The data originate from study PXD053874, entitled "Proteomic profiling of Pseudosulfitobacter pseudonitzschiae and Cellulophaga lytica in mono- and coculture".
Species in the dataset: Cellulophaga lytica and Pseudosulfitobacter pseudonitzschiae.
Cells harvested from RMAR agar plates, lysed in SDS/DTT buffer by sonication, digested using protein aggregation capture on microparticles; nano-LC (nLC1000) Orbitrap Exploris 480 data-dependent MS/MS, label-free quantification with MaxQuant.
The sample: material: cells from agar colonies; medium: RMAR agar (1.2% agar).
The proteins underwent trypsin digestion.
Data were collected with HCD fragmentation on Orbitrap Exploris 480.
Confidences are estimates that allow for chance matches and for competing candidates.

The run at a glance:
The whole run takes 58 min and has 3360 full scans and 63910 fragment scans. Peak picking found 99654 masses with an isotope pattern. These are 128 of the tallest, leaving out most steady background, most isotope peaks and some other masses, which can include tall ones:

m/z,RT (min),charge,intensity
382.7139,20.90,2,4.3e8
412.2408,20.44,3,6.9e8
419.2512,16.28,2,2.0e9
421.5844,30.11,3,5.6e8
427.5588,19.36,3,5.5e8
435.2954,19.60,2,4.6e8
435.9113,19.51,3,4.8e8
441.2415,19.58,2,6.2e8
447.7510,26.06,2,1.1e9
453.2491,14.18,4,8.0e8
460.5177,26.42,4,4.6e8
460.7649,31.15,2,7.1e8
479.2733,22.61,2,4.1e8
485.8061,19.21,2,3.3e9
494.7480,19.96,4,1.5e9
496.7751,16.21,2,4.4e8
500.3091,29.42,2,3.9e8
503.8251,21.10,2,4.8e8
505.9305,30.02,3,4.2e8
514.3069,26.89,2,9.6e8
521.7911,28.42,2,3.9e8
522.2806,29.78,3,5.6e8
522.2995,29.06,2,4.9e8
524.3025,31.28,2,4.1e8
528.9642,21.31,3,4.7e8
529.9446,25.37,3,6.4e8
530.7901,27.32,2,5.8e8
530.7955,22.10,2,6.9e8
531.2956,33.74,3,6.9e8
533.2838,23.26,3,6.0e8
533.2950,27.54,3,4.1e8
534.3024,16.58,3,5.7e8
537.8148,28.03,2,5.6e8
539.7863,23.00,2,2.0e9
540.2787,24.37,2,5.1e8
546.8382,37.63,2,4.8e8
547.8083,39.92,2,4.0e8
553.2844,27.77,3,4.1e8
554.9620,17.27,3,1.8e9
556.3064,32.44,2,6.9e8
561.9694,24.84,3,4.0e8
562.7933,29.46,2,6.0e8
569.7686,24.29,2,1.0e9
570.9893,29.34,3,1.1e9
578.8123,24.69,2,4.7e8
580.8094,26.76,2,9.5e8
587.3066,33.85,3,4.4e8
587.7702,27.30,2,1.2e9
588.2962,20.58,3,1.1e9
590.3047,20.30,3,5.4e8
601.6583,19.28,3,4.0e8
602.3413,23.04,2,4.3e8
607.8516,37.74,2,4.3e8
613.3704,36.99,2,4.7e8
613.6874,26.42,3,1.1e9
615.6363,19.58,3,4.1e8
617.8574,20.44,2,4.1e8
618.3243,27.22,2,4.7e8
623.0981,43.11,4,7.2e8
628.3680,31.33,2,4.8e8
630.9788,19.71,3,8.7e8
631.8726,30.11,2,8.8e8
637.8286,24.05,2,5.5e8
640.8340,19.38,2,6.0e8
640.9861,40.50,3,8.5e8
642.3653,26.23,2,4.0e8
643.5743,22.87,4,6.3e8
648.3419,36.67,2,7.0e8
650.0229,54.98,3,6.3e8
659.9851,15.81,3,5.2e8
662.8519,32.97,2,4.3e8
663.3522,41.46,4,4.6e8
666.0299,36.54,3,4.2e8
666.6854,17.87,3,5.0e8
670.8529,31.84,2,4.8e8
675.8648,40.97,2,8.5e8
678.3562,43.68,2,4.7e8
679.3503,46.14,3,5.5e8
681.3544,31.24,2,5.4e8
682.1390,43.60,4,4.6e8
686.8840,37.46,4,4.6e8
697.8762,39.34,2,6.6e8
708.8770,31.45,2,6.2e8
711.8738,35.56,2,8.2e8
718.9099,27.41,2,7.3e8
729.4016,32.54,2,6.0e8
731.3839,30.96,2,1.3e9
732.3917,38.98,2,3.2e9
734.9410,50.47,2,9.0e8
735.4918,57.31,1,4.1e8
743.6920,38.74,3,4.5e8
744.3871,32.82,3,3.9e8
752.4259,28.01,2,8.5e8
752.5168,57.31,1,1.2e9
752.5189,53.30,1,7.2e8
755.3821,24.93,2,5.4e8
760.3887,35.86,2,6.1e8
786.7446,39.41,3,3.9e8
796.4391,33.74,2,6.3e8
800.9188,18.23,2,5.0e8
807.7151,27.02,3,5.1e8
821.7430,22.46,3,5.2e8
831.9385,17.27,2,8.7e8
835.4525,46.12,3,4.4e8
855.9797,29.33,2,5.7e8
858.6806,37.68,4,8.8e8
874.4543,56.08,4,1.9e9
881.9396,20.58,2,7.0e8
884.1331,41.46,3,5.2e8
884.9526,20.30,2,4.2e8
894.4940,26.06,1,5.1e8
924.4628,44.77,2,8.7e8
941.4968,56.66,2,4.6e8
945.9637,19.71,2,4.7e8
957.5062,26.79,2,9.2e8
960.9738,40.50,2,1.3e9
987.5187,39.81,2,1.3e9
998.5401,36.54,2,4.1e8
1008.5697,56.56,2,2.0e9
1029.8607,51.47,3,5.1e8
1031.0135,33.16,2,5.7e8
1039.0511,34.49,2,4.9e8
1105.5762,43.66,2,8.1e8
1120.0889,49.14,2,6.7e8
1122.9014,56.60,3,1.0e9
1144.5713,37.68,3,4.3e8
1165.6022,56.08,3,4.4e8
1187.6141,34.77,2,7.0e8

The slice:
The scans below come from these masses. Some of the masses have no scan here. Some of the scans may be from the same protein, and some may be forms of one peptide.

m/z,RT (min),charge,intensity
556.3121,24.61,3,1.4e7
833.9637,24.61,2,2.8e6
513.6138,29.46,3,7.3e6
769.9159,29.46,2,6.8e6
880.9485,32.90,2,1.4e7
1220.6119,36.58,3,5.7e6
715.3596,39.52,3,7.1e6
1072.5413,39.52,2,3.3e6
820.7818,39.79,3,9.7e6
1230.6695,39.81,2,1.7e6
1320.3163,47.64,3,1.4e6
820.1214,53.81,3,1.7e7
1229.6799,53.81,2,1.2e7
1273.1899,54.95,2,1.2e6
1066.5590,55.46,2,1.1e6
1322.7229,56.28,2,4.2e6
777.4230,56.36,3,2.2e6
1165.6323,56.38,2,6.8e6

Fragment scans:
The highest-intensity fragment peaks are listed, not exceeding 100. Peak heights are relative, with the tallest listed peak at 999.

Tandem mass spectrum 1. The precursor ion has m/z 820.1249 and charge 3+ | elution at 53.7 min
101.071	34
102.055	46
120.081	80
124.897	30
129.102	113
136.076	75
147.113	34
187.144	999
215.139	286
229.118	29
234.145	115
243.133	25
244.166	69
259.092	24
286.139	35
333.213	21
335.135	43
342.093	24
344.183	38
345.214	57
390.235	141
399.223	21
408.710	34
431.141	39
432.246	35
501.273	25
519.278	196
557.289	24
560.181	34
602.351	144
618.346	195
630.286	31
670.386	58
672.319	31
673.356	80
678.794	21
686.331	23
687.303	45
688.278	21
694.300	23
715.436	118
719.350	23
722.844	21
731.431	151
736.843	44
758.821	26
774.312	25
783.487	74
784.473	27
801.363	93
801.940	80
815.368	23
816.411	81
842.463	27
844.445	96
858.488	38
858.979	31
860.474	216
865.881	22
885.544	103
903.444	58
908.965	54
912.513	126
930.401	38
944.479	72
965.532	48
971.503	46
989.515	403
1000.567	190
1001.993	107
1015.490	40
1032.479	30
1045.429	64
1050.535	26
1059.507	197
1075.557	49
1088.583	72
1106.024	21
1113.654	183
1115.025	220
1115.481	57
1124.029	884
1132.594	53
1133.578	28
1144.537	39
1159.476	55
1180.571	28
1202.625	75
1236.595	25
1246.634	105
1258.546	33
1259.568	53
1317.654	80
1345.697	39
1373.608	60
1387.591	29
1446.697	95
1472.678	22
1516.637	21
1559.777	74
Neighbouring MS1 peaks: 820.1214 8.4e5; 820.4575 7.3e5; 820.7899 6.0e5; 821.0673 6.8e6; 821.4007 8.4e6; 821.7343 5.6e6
ID: KVVDDIIEYGNVLDGILGISTPK [0.99]
From: HtrA2 peptidase (Celly_0008, F0REQ1)
Fragment annotation:
ion	m/z
y1	147.113
y2	244.166
y3	345.214
y4	432.246
y6	602.351
y7	715.436
y9	885.544
y10	1000.567
y11	1113.654
b5	557.289
b6	670.386
b8	912.513
b9	1075.557
b10	1132.594
b11	1246.634
b12	1345.697
b12(2+)	673.356
y1-H2O	129.102
imm. E	102.055
imm. Y	136.076

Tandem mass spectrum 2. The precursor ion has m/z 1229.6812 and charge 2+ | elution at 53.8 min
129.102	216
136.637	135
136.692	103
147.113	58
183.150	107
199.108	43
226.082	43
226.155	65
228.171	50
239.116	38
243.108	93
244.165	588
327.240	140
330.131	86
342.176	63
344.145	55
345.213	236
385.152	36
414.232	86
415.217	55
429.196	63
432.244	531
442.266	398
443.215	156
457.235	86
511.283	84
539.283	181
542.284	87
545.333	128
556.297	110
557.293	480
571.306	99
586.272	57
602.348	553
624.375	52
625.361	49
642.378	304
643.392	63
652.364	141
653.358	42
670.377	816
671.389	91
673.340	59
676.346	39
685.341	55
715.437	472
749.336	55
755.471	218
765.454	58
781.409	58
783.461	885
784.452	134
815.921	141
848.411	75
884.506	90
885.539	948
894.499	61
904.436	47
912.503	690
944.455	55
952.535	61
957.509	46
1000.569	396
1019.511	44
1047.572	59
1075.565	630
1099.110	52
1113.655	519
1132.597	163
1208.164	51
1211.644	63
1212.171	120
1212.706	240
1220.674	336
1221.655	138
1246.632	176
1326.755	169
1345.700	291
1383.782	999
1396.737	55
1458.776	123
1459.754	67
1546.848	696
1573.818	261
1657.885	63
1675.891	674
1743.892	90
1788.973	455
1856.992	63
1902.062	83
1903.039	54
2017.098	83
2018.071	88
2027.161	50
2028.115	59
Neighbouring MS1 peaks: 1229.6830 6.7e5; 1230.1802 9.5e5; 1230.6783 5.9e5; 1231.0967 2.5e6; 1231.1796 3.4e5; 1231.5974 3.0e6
The same neutral mass as scan 1, in a different charge state and at about the same time. Shared peaks include scan 1's y2, y3, y4, y6, y7, y9, y10 and y11.
ID: KVVDDIIEYGNVLDGILGISTPK [0.99]
From: HtrA2 peptidase (Celly_0008, F0REQ1)
Fragment annotation:
ion	m/z
y1	147.113
y2	244.165
y3	345.213
y4	432.244
y5	545.333
y6	602.348
y7	715.437
y9	885.539
y10	1000.569
y11	1113.655
y12	1212.706
y13	1326.755
y14	1383.782
y15	1546.848
y16	1675.891
y17	1788.973
y18	1902.062
y19	2017.098
b2	228.171
b3	327.240
b4	442.266
b5	557.293
b6	670.377
b7	783.461
b8	912.503
b9	1075.565
b10	1132.597
b11	1246.632
b12	1345.700
b13	1458.776
b14	1573.818
b15(2+)	815.921
b17	1856.992
b18(2+)	957.509
y1-H2O	129.102
y2-H2O	226.155
y4-H2O	414.232
y4-NH3	415.217
y16-H2O	1657.885
b5-H2O	539.283
b6-H2O	652.364
b6-NH3	653.358
b7-H2O	765.454
b8-H2O	894.499
a6	642.378
a7	755.471
a8	884.506
a9	1047.572
precursor-H2O(2+)	1220.674
int(TP)	199.108
int(VDD)	330.131
int(DDI)	344.145
int(VVDD)	429.196
int(VDDI)	443.215

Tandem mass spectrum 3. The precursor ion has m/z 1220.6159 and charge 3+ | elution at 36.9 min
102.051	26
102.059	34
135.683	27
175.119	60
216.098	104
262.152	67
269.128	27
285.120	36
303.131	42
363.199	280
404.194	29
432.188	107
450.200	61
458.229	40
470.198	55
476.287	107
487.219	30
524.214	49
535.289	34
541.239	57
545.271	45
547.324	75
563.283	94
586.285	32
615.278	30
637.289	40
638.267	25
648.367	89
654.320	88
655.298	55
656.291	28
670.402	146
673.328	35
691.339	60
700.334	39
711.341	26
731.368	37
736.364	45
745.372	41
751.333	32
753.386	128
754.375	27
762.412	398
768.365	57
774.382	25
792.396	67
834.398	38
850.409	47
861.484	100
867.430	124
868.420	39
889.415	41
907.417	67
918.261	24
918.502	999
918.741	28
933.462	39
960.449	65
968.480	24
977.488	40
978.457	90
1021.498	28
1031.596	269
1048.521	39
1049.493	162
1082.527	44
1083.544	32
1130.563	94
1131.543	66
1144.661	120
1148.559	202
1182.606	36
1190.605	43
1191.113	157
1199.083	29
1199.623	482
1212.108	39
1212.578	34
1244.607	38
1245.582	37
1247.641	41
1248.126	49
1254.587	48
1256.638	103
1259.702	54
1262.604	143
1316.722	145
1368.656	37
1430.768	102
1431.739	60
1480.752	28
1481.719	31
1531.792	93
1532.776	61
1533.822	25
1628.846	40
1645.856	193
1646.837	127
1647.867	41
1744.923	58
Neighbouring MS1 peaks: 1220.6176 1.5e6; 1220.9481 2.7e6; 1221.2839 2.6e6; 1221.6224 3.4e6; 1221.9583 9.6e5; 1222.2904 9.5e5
ID: SQSFIQTDAAVNPGNSGGALVNTNGDLIGVNTAITSR [0.99]
From: HtrA2 peptidase (Celly_0008, F0REQ1)
Fragment annotation:
ion	m/z
y1	175.119
y2	262.152
y3	363.199
y4	476.287
y5	547.324
y6	648.367
y7	762.412
y8	861.484
y9	918.502
y10	1031.596
y11	1144.661
y12	1259.702
y13	1316.722
y14	1430.768
y16	1645.856
y17	1744.923
y25(2+)	1199.623
y26(2+)	1256.638
b2	216.098
b3	303.131
b4	450.200
b5	563.283
b6	691.339
b7	792.396
b8	907.417
b9	978.457
b10	1049.493
b11	1148.559
b12	1262.604
y25-H2O(2+)	1190.605
y25-NH3(2+)	1191.113
y26-H2O(2+)	1247.641
y26-NH3(2+)	1248.126
b3-H2O	285.120
b4-H2O	432.188
b5-H2O	545.271
b6-H2O	673.328
b7-H2O	774.382
b8-H2O	889.415
b9-H2O	960.449
b11-H2O	1130.563
b11-NH3	1131.543
b12-H2O	1244.607
b12-NH3	1245.582
a5	535.289
a10	1021.498
int(IQTD)	458.229
int(PGNSGG)	470.198

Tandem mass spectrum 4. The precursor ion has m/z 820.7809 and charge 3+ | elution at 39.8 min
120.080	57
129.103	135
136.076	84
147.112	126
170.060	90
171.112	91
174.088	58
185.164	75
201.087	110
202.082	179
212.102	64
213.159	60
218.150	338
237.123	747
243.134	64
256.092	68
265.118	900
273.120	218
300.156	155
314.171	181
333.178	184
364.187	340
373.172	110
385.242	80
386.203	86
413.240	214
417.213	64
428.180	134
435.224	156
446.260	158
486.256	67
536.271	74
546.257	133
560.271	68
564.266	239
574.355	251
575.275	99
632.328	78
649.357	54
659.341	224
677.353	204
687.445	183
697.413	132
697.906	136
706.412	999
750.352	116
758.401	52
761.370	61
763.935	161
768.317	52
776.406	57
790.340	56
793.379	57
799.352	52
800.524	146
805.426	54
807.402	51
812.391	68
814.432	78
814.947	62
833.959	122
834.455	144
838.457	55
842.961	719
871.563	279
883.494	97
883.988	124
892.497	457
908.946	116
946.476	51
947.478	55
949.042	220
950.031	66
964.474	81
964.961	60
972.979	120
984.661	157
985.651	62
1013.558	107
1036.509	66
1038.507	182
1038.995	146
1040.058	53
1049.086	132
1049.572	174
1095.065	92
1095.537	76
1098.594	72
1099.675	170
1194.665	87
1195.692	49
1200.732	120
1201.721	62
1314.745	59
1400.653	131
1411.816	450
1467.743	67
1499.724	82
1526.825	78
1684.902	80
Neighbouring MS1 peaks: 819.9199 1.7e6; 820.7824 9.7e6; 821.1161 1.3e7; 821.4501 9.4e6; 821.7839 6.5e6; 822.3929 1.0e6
ID: TYVAELVGTDPNTDIALLKIDAK [0.99]
From: HtrA2 peptidase (Celly_0008, F0REQ1)
Fragment annotation:
ion	m/z
y1	147.112
y2	218.150
y3	333.178
y4	446.260
y5	574.355
y6	687.445
y7	800.524
y8	871.563
y10	1099.675
y11	1200.732
y13	1411.816
y13(2+)	706.412
y14	1526.825
y14(2+)	763.935
y16	1684.902
y16(2+)	842.961
y17(2+)	892.497
y18(2+)	949.042
y19(2+)	1013.558
y20(2+)	1049.086
b2	265.118
b3	364.187
b4	435.224
b5	564.266
b6	677.353
y1-H2O	129.103
y13-H2O(2+)	697.413
y13-NH3(2+)	697.906
y16-H2O(2+)	833.959
y16-NH3(2+)	834.455
y17-H2O(2+)	883.494
y17-NH3(2+)	883.988
y20-H2O(2+)	1040.058
b4-H2O	417.213
b5-H2O	546.257
b6-H2O	659.341
b7-H2O	758.401
a2	237.123
a5	536.271
a6	649.357
int(VA)	171.112
int(LV-CO)	185.164
int(AE)	201.087
int(PN)	212.102
int(LV)	213.159
int(EL)	243.134
int(VAE)	300.156
int(AEL)	314.171
int(VGTD)	373.172
int(VAEL)	413.240
int(TDPN)	428.180
imm. Y	136.076

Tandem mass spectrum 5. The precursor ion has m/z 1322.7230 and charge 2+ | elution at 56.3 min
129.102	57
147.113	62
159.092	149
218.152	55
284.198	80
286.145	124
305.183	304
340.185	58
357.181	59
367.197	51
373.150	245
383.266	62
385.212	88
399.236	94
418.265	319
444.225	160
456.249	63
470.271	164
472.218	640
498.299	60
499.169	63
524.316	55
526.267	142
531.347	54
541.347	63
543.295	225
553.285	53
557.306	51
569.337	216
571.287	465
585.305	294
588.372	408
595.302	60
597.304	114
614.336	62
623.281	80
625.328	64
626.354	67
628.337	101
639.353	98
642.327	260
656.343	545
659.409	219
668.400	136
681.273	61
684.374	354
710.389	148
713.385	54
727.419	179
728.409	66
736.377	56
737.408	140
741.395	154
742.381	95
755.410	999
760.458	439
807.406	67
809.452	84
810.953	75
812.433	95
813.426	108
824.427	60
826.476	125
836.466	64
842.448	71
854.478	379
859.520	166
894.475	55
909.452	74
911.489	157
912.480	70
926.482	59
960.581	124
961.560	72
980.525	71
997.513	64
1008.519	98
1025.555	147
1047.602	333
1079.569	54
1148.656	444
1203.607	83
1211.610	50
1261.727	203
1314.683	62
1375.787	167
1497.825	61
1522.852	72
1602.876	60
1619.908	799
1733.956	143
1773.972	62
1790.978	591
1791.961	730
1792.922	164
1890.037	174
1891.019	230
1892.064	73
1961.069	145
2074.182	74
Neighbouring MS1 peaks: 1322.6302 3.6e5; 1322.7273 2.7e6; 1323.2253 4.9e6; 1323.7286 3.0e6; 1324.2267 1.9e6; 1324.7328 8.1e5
ID: VGEWVLAVGNPFNLTSTVTAGIISAK [0.99]
From: HtrA2 peptidase (Celly_0008, F0REQ1)
Fragment annotation:
ion	m/z
y1	147.113
y2	218.152
y3	305.183
y4	418.265
y5	531.347
y6	588.372
y7	659.409
y8	760.458
y9	859.520
y10	960.581
y11	1047.602
y12	1148.656
y13	1261.727
y14	1375.787
y15	1522.852
y16	1619.908
y17	1733.956
y18	1790.978
y19	1890.037
y20	1961.069
y21	2074.182
b3	286.145
b4	472.218
b5	571.287
b6	684.374
b7	755.410
b8	854.478
b9	911.489
b10	1025.555
y16-NH3	1602.876
y18-NH3	1773.972
b5-H2O	553.285
b7-H2O	737.408
b8-H2O	836.466
b10-NH3	1008.519
a2	129.102
a4	444.225
a5	543.295
a7	727.419
int(VLA)	284.198
int(GEW)	373.150
int(VLAV)	383.266
imm. W	159.092

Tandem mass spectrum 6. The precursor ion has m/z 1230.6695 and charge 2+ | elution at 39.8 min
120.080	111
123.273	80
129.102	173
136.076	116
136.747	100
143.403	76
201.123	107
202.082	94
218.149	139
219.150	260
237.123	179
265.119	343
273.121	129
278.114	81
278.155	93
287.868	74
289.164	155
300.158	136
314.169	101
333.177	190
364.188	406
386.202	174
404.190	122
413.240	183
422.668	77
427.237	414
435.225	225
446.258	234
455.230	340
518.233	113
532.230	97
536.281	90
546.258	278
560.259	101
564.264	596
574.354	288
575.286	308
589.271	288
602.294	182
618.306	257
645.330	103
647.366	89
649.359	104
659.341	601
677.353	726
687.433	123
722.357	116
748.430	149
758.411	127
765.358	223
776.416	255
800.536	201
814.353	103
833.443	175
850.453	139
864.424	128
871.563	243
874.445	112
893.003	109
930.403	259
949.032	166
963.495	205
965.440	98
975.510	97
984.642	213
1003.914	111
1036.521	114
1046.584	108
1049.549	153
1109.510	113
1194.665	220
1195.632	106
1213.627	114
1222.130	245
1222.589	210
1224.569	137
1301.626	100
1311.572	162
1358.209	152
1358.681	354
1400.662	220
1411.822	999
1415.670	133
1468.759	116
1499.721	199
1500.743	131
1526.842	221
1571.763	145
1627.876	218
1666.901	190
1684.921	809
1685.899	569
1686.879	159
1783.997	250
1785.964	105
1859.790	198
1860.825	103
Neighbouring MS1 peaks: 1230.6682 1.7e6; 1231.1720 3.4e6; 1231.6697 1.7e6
Same neutral mass as scan 4, at another charge and at about the same time. Recurring here: scan 4's y5, y6, y7, y8, y13, y14, y16 and y18(2+).
ID: TYVAELVGTDPNTDIALLKIDAK [0.99]
From: HtrA2 peptidase (Celly_0008, F0REQ1)
Fragment annotation:
ion	m/z
y2	218.149
y3	333.177
y4	446.258
y5	574.354
y6	687.433
y7	800.536
y8	871.563
y9	984.642
y13	1411.822
y14	1526.842
y15	1627.876
y16	1684.921
y17	1783.997
y18(2+)	949.032
b2	265.119
b3	364.188
b4	435.225
b5	564.264
b6	677.353
b7	776.416
b8	833.443
y1-H2O	129.102
y2-NH3	201.123
y16-H2O	1666.901
b5-H2O	546.258
b6-H2O	659.341
b7-H2O	758.411
b15-H2O	1571.763
a2	237.123
a6	649.359
a7	748.430
precursor-NH3(2+)	1222.130
int(AEL)	314.169
int(VAEL)	413.240
imm. Y	136.076

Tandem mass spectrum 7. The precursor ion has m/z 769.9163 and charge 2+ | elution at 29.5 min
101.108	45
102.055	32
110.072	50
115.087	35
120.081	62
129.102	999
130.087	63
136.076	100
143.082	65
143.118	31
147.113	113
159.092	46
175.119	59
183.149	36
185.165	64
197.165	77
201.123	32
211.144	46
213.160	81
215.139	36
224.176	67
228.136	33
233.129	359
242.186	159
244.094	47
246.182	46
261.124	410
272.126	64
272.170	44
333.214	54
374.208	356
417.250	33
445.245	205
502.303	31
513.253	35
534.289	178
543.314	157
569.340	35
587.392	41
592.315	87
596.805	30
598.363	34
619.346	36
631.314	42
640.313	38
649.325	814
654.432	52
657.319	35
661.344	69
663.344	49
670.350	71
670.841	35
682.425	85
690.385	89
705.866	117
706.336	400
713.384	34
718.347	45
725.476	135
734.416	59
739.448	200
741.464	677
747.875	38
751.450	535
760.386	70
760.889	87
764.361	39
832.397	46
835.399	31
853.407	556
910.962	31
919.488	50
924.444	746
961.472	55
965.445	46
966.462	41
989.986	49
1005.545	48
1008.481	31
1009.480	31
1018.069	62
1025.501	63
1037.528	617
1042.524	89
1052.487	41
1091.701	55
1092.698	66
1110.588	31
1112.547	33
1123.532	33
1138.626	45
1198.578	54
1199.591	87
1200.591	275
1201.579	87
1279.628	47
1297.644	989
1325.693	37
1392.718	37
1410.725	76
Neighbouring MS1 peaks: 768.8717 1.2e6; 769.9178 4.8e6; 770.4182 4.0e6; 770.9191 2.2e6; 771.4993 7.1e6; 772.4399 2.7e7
ID: KLPYLAFGDSNSVK [0.99]
From: HtrA2 peptidase (Celly_0008, F0REQ1)
Fragment annotation:
ion	m/z
y1	147.113
y2	246.182
y3	333.214
y5	534.289
y7	706.336
y8	853.407
y9	924.444
y10	1037.528
y11	1200.591
y12	1297.644
y13	1410.725
y13(2+)	705.866
b2	242.186
b4	502.303
b7(2+)	417.250
b9	1005.545
b13	1392.718
y1-H2O	129.102
y1-NH3	130.087
y8-H2O	835.399
y12-H2O	1279.628
b2-H2O	224.176
b5-NH3	598.363
a1	101.108
int(LP-CO)	183.149
int(LP)	211.144
int(PY-CO)	233.129
int(PY)	261.124
int(LPY)	374.208
int(PYLA)	445.245
int(PYLAF)	592.315
imm. F	120.081
imm. Y	136.076

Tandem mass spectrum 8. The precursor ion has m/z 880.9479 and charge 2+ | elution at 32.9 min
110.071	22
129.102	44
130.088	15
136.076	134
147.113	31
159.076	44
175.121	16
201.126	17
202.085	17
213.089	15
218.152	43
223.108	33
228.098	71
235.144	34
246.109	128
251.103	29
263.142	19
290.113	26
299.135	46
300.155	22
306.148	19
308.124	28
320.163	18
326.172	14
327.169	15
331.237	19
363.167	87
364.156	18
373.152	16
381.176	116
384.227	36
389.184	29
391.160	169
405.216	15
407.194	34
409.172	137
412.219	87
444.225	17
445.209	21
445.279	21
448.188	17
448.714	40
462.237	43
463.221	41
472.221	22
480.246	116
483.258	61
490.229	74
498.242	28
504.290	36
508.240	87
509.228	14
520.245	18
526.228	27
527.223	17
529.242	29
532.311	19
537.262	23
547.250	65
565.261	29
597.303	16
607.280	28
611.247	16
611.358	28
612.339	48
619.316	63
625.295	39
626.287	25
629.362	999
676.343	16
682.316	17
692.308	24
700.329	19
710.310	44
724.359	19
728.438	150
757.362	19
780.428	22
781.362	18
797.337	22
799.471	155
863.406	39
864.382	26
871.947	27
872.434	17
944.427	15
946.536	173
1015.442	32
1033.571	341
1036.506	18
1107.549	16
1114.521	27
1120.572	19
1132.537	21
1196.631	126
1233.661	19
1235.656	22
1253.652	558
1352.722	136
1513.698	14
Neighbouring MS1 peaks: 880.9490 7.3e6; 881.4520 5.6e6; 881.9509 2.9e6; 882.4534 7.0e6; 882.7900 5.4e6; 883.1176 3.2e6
ID: TGSYVGYSFAVPSNIAK [0.99]
From: HtrA2 peptidase (Celly_0008, F0REQ1)
Fragment annotation:
ion	m/z
y1	147.113
y2	218.152
y3	331.237
y4	445.279
y5	532.311
y6	629.362
y7	728.438
y8	799.471
y9	946.536
y10	1033.571
y11	1196.631
y12	1253.652
y13	1352.722
b2	159.076
b3	246.109
b4	409.172
b5	508.240
b6	565.261
b11	1132.537
y1-H2O	129.102
y1-NH3	130.088
y2-NH3	201.126
y6-H2O	611.358
y6-NH3	612.339
b3-H2O	228.098
b4-H2O	391.160
b5-H2O	490.229
b6-H2O	547.250
b7-H2O	710.310
b11-H2O	1114.521
a4	381.176
a5	480.246
precursor-H2O(2+)	871.947
precursor-NH3(2+)	872.434
int(SY-CO)	223.108
int(YV-CO)	235.144
int(SY)	251.103
int(YV)	263.142
int(GSY-H2O)	290.113
int(PSN)	299.135
int(GSY)	308.124
int(YVG)	320.163
int(SFAV)	405.216
int(GSYV)	407.194
int(PSNI)	412.219
int(PSNIA)	483.258
imm. Y	136.076

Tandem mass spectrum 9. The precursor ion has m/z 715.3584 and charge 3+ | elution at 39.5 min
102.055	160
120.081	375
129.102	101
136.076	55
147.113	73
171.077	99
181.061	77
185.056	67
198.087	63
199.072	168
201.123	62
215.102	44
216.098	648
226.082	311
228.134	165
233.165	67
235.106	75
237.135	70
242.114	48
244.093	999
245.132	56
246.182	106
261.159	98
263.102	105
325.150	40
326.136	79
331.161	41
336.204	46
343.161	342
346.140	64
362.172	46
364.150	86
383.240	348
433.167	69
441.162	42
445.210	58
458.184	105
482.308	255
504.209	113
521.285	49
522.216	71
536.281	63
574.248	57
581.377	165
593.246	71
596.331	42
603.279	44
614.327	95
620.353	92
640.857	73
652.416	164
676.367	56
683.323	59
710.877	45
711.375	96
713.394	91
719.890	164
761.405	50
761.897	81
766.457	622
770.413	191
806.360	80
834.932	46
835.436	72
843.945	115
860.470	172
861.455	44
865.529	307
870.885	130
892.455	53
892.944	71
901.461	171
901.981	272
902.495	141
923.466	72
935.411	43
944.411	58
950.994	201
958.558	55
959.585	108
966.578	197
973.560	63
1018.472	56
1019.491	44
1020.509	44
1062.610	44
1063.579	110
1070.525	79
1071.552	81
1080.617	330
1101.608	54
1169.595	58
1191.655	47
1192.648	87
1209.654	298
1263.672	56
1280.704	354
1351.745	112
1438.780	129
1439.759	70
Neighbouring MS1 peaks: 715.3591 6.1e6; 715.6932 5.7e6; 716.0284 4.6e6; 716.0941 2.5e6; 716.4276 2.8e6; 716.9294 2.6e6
ID: NEVDFTSAAENTVNAVVHVK [0.99]
From: HtrA2 peptidase (Celly_0008, F0REQ1)
Fragment annotation:
ion	m/z
y1	147.113
y2	246.182
y3	383.240
y4	482.308
y5	581.377
y6	652.416
y7	766.457
y8	865.529
y9	966.578
y10	1080.617
y11	1209.654
y12	1280.704
y12(2+)	640.857
y13	1351.745
y13(2+)	676.367
y14	1438.780
y14(2+)	719.890
y15(2+)	770.413
y16(2+)	843.945
y17(2+)	901.461
y18(2+)	950.994
b2	244.093
b3	343.161
b4	458.184
b9	935.411
y1-H2O	129.102
y10-H2O	1062.610
y10-NH3	1063.579
y11-H2O	1191.655
y11-NH3	1192.648
y11-H2O(2+)	596.331
y12-NH3	1263.672
y14-H2O(2+)	710.877
y14-NH3(2+)	711.375
y15-H2O(2+)	761.405
y15-NH3(2+)	761.897
y16-H2O(2+)	834.932
y16-NH3(2+)	835.436
y17-H2O(2+)	892.455
y17-NH3(2+)	892.944
b2-H2O	226.082
b3-H2O	325.150
b3-NH3	326.136
b4-NH3	441.162
a2	216.098
int(TV)	201.123
int(VD)	215.102
int(DF-CO)	235.106
int(VH)	237.135
int(DF)	263.102
int(TSAA)	331.161
int(VVH)	336.204
int(DFT-H2O)	346.140
int(VDF)	362.172
int(DFT)	364.150
imm. E	102.055
imm. F	120.081

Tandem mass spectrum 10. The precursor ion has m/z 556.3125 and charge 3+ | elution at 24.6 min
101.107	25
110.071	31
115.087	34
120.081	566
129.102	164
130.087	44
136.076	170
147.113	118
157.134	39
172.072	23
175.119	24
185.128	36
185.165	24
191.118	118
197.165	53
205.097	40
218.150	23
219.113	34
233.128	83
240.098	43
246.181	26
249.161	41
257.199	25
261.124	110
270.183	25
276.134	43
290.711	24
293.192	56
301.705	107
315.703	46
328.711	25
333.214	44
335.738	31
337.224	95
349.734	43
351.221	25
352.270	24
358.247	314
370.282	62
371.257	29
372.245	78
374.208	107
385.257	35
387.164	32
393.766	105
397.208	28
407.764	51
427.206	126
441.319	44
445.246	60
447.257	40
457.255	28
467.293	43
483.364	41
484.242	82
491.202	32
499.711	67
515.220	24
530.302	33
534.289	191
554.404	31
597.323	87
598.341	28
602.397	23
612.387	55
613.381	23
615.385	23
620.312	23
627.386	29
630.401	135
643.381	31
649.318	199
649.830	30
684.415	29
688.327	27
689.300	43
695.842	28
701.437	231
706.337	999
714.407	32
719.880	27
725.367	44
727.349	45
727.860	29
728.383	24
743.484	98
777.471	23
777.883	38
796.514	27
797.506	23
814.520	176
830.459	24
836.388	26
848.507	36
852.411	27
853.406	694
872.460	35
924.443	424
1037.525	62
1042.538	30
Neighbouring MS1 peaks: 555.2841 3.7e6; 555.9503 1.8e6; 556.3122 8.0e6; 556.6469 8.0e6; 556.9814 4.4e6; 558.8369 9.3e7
Compared with scan 7, the neutral mass is about 128.10 Da heavier. Recurring here: that scan's y1, y2, y3, y5, y7, y8, y9 and y10. Moved by the same mass: scan 7's b2 to 370.282 (b3 here), b4 to 630.401 (b5 here).
ID: KKLPYLAFGDSNSVK [0.99]
From: HtrA2 peptidase (Celly_0008, F0REQ1)
Fragment annotation:
ion	m/z
y1	147.113
y2	246.181
y3	333.214
y4	447.257
y5	534.289
y6	649.318
y7	706.337
y8	853.406
y8(2+)	427.206
y9	924.443
y10	1037.525
b2	257.199
b2(2+)	129.102
b3	370.282
b5	630.401
b5(2+)	315.703
b6	743.484
b6(2+)	372.245
b7	814.520
b7(2+)	407.764
y1-NH3	130.087
y7-H2O	688.327
y8-NH3	836.388
b3-H2O	352.270
b5-H2O	612.387
b7-H2O	796.514
a1	101.107
int(LA-CO)	157.134
int(LA)	185.128
int(AF-CO)	191.118
int(FG)	205.097
int(AF)	219.113
int(PY-CO)	233.128
int(PY)	261.124
int(AFG)	276.134
int(LPY)	374.208
int(PYLA)	445.246
imm. F	120.081
imm. Y	136.076

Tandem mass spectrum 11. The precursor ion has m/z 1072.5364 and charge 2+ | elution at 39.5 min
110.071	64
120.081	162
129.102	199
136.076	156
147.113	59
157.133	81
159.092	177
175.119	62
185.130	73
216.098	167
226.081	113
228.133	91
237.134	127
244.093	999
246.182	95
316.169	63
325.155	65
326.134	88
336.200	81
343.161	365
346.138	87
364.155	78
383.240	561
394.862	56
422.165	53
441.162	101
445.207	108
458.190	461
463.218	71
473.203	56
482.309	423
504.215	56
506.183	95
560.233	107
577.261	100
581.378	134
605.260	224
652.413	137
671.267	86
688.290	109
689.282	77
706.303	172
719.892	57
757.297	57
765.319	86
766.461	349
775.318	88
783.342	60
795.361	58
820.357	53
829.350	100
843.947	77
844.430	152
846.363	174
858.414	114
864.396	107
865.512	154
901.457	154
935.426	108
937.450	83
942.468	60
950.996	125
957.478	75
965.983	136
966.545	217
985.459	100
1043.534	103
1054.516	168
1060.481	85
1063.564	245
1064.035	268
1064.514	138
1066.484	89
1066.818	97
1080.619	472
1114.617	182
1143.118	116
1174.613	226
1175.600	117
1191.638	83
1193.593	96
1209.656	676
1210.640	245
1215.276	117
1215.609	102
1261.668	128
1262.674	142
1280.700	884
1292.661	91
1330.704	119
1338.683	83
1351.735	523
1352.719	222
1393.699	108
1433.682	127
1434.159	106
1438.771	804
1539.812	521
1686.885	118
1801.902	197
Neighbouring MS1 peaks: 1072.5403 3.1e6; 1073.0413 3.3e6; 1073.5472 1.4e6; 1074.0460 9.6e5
The same neutral mass as scan 9, in a different charge state and at about the same time. Shared peaks include that scan's y11, y12, y13, y14, y14(2+), y16(2+), y17(2+) and y18(2+).
ID: NEVDFTSAAENTVNAVVHVK [0.99]
From: HtrA2 peptidase (Celly_0008, F0REQ1)
Fragment annotation:
ion	m/z
y1	147.113
y2	246.182
y3	383.240
y4	482.309
y5	581.378
y6	652.413
y7	766.461
y10	1080.619
y11	1209.656
y12	1280.700
y13	1351.735
y14	1438.771
y14(2+)	719.892
y15	1539.812
y16	1686.885
y16(2+)	843.947
y17	1801.902
y17(2+)	901.457
y18(2+)	950.996
b2	244.093
b3	343.161
b4	458.190
b5	605.260
b6	706.303
b9	935.426
y1-H2O	129.102
y11-H2O	1191.638
y12-H2O	1262.674
y18-NH3(2+)	942.468
b2-H2O	226.081
b3-H2O	325.155
b3-NH3	326.134
b4-NH3	441.162
b6-H2O	688.290
b6-NH3	689.282
b7-H2O	775.318
b8-H2O	846.363
a2	216.098
a5	577.261
precursor-NH3(2+)	1064.035
int(VH)	237.134
int(VDFT)	463.218
imm. H	110.071
imm. F	120.081

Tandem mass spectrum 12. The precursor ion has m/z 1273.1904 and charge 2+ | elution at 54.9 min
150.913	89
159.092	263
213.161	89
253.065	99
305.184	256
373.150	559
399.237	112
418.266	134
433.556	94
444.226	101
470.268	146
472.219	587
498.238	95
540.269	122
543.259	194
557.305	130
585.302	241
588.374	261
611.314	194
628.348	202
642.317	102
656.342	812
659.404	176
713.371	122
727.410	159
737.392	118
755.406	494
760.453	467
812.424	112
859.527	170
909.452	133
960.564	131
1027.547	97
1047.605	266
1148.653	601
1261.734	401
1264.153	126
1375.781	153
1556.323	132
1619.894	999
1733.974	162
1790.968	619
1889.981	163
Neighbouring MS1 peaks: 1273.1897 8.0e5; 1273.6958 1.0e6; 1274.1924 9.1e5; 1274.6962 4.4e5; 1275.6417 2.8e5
Compared with scan 5, the neutral mass is about 99.07 Da lighter. Recurring here: scan 5's y9, y10, y11, y12, y13, y14, y16 and y18. Shifted by that mass: scan 5's b4 to 373.150 (b3 here), b5 to 472.219 (b4 here), b6 to 585.302 (b5 here), b7 to 656.342 (b6 here), b8 to 755.406 (b7 here).
ID: GEWVLAVGNPFNLTSTVTAGIISAK [0.99]
From: HtrA2 peptidase (Celly_0008, F0REQ1)
Fragment annotation:
ion	m/z
y3	305.184
y4	418.266
y6	588.374
y7	659.404
y8	760.453
y9	859.527
y10	960.564
y11	1047.605
y12	1148.653
y13	1261.734
y14	1375.781
y16	1619.894
y18	1790.968
b3	373.150
b4	472.219
b5	585.302
b6	656.342
b7	755.406
b8	812.424
b7-H2O	737.392
b9-NH3	909.452
a4	444.226
a5	557.305
a6	628.348
a7	727.410
int(VL)	213.161
int(WVL)	399.237
imm. W	159.092

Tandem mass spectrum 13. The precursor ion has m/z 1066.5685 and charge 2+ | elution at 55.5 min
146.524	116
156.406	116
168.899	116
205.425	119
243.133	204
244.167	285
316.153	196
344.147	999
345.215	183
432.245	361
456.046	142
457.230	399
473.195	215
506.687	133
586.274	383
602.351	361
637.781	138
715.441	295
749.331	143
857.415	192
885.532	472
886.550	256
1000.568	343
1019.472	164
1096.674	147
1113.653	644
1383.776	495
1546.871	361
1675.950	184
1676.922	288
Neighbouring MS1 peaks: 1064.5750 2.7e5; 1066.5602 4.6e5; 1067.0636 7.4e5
Against scan 2, this peptide measures about 326.23 Da lighter. The peaks in common include scan 2's y4, y6, y7, y9, y10, y11, y14 and y15. Moved by the same mass: that scan's b6 to 344.147 (b3 here), b7 to 457.230 (b4 here), b8 to 586.274 (b5 here), b9 to 749.331 (b6 here), b12 to 1019.472 (b9 here).
ID: DDIIEYGNVLDGILGISTPK [0.90]
From: HtrA2 peptidase (Celly_0008, F0REQ1)
Fragment annotation:
ion	m/z
y2	244.167
y3	345.215
y4	432.245
y6	602.351
y7	715.441
y9	885.532
y10	1000.568
y11	1113.653
y14	1383.776
y15	1546.871
b3	344.147
b4	457.230
b5	586.274
b6	749.331
b9	1019.472
a3	316.153
int(IE)	243.133

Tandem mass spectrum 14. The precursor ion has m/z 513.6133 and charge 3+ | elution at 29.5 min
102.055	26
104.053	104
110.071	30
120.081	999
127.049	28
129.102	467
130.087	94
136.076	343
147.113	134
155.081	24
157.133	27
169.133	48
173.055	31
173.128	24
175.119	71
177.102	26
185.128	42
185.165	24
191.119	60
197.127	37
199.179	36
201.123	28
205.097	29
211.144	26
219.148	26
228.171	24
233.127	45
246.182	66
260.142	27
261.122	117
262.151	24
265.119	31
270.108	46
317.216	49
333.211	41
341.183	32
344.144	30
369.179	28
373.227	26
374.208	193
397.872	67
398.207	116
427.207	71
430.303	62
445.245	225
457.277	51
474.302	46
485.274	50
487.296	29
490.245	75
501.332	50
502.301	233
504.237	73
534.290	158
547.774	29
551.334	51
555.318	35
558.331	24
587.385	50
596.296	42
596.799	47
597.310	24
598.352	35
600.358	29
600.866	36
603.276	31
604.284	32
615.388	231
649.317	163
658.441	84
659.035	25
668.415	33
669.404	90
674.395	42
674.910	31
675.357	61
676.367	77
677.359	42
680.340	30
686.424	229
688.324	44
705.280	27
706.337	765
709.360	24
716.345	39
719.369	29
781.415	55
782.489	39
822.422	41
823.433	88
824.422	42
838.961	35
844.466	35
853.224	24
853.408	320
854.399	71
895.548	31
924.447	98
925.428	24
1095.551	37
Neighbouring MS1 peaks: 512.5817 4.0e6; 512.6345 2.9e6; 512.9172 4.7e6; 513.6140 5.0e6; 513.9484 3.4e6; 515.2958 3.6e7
Same neutral mass as scan 7, in a different charge state and at about the same time. Recurring here: that scan's b4, y1, y2, y3, y5, y7, y8 and y9.
ID: KLPYLAFGDSNSVK [0.99]
From: HtrA2 peptidase (Celly_0008, F0REQ1)
Fragment annotation:
ion	m/z
y1	147.113
y2	246.182
y3	333.211
y5	534.290
y6	649.317
y7	706.337
y8	853.408
y8(2+)	427.207
y9	924.447
b4	502.301
b5	615.388
b6	686.424
y1-H2O	129.102
y1-NH3	130.087
y2-H2O	228.171
y7-H2O	688.324
b4-NH3	485.274
b6-H2O	668.415
b6-NH3	669.404
int(LA-CO)	157.133
int(GD)	173.055
int(FG-CO)	177.102
int(LA)	185.128
int(FG)	205.097
int(LP)	211.144
int(PY-CO)	233.127
int(PY)	261.122
int(LPY)	374.208
int(PYLA)	445.245
int(LPYL)	487.296
imm. F	120.081
imm. Y	136.076

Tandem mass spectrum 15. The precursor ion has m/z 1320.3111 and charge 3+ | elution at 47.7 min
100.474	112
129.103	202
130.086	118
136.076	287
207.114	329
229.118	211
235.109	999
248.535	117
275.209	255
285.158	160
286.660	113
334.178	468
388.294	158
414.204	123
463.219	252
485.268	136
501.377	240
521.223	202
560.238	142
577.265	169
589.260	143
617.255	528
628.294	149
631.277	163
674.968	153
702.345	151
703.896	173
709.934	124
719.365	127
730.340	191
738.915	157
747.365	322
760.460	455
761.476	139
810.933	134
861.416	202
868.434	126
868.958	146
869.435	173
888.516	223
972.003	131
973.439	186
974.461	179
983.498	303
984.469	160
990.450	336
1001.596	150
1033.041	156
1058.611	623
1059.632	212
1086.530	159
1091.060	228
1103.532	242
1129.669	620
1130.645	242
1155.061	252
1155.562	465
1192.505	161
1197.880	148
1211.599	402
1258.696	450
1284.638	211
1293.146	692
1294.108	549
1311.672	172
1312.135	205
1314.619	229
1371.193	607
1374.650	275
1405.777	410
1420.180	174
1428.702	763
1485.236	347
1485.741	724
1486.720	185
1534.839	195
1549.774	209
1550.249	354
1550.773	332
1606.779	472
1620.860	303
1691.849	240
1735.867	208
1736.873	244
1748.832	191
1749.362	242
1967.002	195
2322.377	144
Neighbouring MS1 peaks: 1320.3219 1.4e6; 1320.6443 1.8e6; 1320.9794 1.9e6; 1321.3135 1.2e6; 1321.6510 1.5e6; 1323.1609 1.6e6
ID: YAVENGLNEIDGVYIEDVTEDSGAFEAGLQSGDIIKK [0.99]
From: HtrA2 peptidase (Celly_0008, F0REQ1)
Fragment annotation:
ion	m/z
y2	275.209
y3	388.294
y4	501.377
y7	760.460
y8	888.516
y9	1001.596
y10	1058.611
y11	1129.669
y12	1258.696
y13	1405.777
y14(2+)	738.915
y16	1620.860
y16(2+)	810.933
y17	1735.867
y17(2+)	868.434
y19(2+)	983.498
y20(2+)	1033.041
y22(2+)	1155.061
y23(2+)	1211.599
y24(2+)	1293.146
y26(2+)	1371.193
y27(2+)	1428.702
y28(2+)	1485.236
y29(2+)	1549.774
y30(2+)	1606.779
y32(2+)	1691.849
y33(2+)	1748.832
b2	235.109
b3	334.178
b4	463.219
b5	577.265
b7	747.365
b8	861.416
b9	990.450
b10	1103.532
b13	1374.650
y1-H2O	129.103
y1-NH3	130.086
y24-NH3(2+)	1284.638
y27-NH3(2+)	1420.180
b5-NH3	560.238
b6-NH3	617.255
b7-NH3	730.340
b9-NH3	973.439
b10-NH3	1086.530
a2	207.114
precursor-NH3(3+)	1314.619
int(VE)	229.118
int(NGL)	285.158
int(YIED)	521.223
imm. Y	136.076
y22(2+)+i	1155.562
y28(2+)+i	1485.741
y17+i	1736.873

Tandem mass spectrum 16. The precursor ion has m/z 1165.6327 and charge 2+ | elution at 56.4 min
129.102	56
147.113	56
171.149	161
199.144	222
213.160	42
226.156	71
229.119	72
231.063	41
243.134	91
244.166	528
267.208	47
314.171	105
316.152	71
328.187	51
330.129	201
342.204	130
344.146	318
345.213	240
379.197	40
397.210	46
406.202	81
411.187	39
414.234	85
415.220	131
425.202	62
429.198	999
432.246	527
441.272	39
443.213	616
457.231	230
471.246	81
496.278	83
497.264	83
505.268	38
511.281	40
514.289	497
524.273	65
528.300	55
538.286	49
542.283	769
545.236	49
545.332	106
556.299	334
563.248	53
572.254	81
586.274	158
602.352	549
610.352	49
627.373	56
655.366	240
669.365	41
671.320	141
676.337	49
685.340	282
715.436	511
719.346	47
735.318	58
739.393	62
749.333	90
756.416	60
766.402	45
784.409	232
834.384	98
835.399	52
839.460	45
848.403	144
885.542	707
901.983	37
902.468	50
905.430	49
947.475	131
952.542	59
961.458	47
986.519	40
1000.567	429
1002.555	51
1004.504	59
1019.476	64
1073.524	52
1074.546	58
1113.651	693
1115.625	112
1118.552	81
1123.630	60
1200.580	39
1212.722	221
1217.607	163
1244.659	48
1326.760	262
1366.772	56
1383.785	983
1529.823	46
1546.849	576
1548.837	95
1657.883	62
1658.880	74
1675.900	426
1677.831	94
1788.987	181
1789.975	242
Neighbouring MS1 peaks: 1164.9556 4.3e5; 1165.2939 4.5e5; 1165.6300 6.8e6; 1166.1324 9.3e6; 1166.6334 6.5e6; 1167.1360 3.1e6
Compared with scan 2, this peptide measures about 128.10 Da lighter. The peaks in common include scan 2's y10, y11, y12, y13, y14, y15, y16 and y17. Moved by the same mass: scan 2's b3 to 199.144 (b2 here), b4 to 314.171 (b3 here), b5 to 429.198 (b4 here), b6 to 542.283 (b5 here), b7 to 655.366 (b6 here).
ID: VVDDIIEYGNVLDGILGISTPK [0.99]
From: HtrA2 peptidase (Celly_0008, F0REQ1)
Fragment annotation:
ion	m/z
y1	147.113
y2	244.166
y3	345.213
y4	432.246
y5	545.332
y6	602.352
y7	715.436
y9	885.542
y10	1000.567
y11	1113.651
y12	1212.722
y13	1326.760
y14	1383.785
y15	1546.849
y16	1675.900
y17	1788.987
b2	199.144
b3	314.171
b4	429.198
b5	542.283
b6	655.366
b7	784.409
b8	947.475
b9	1004.504
b11	1217.607
y1-H2O	129.102
y2-H2O	226.156
y3-NH3	328.187
y4-H2O	414.234
y4-NH3	415.220
y5-NH3	528.300
y15-NH3	1529.823
y16-H2O	1657.883
y16-NH3	1658.880
b4-H2O	411.187
b5-H2O	524.273
b7-H2O	766.402
b11-NH3	1200.580
a2	171.149
a5	514.289
a6	627.373
a7	756.416
int(VL)	213.160
int(DI)	229.119
int(DD)	231.063
int(IE)	243.134
int(VDD)	330.129
int(DII)	342.204
int(DDI)	344.146
int(VDDI)	443.213
int(DDII)	457.231
int(DIIE)	471.246

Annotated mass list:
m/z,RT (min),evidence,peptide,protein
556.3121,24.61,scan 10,KKLPYLAFGDSNSVK,HtrA2 peptidase (F0REQ1)
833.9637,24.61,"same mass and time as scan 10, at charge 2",KKLPYLAFGDSNSVK,HtrA2 peptidase (F0REQ1)
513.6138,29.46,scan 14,KLPYLAFGDSNSVK,HtrA2 peptidase (F0REQ1)
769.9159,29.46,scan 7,KLPYLAFGDSNSVK,HtrA2 peptidase (F0REQ1)
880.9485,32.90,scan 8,TGSYVGYSFAVPSNIAK,HtrA2 peptidase (F0REQ1)
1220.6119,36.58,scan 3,SQSFIQTDAAVNPGNSGGALVNTNGDLIGVNTAITSR,HtrA2 peptidase (F0REQ1)
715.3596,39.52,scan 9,NEVDFTSAAENTVNAVVHVK,HtrA2 peptidase (F0REQ1)
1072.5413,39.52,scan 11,NEVDFTSAAENTVNAVVHVK,HtrA2 peptidase (F0REQ1)
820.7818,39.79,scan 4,TYVAELVGTDPNTDIALLKIDAK,HtrA2 peptidase (F0REQ1)
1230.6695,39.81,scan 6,TYVAELVGTDPNTDIALLKIDAK,HtrA2 peptidase (F0REQ1)
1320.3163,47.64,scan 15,YAVENGLNEIDGVYIEDVTEDSGAFEAGLQSGDIIKK,HtrA2 peptidase (F0REQ1)
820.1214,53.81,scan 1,KVVDDIIEYGNVLDGILGISTPK,HtrA2 peptidase (F0REQ1)
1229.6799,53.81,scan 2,KVVDDIIEYGNVLDGILGISTPK,HtrA2 peptidase (F0REQ1)
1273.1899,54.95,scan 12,GEWVLAVGNPFNLTSTVTAGIISAK,HtrA2 peptidase (F0REQ1)
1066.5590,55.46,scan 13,DDIIEYGNVLDGILGISTPK,HtrA2 peptidase (F0REQ1)
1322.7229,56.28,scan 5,VGEWVLAVGNPFNLTSTVTAGIISAK,HtrA2 peptidase (F0REQ1)
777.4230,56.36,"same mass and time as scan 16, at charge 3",VVDDIIEYGNVLDGILGISTPK,HtrA2 peptidase (F0REQ1)
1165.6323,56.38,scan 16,VVDDIIEYGNVLDGILGISTPK,HtrA2 peptidase (F0REQ1)

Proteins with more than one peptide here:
- Scans 1, 2, 3, 4, 5, 6, 7, 8, 9, 10, 11, 12, 13, 14, 15 and 16: 12 peptides of HtrA2 peptidase (Celly_0008, F0REQ1). These scans cover residues 60-79, 141-204, 214-290 and 295-331 of its 468 residues.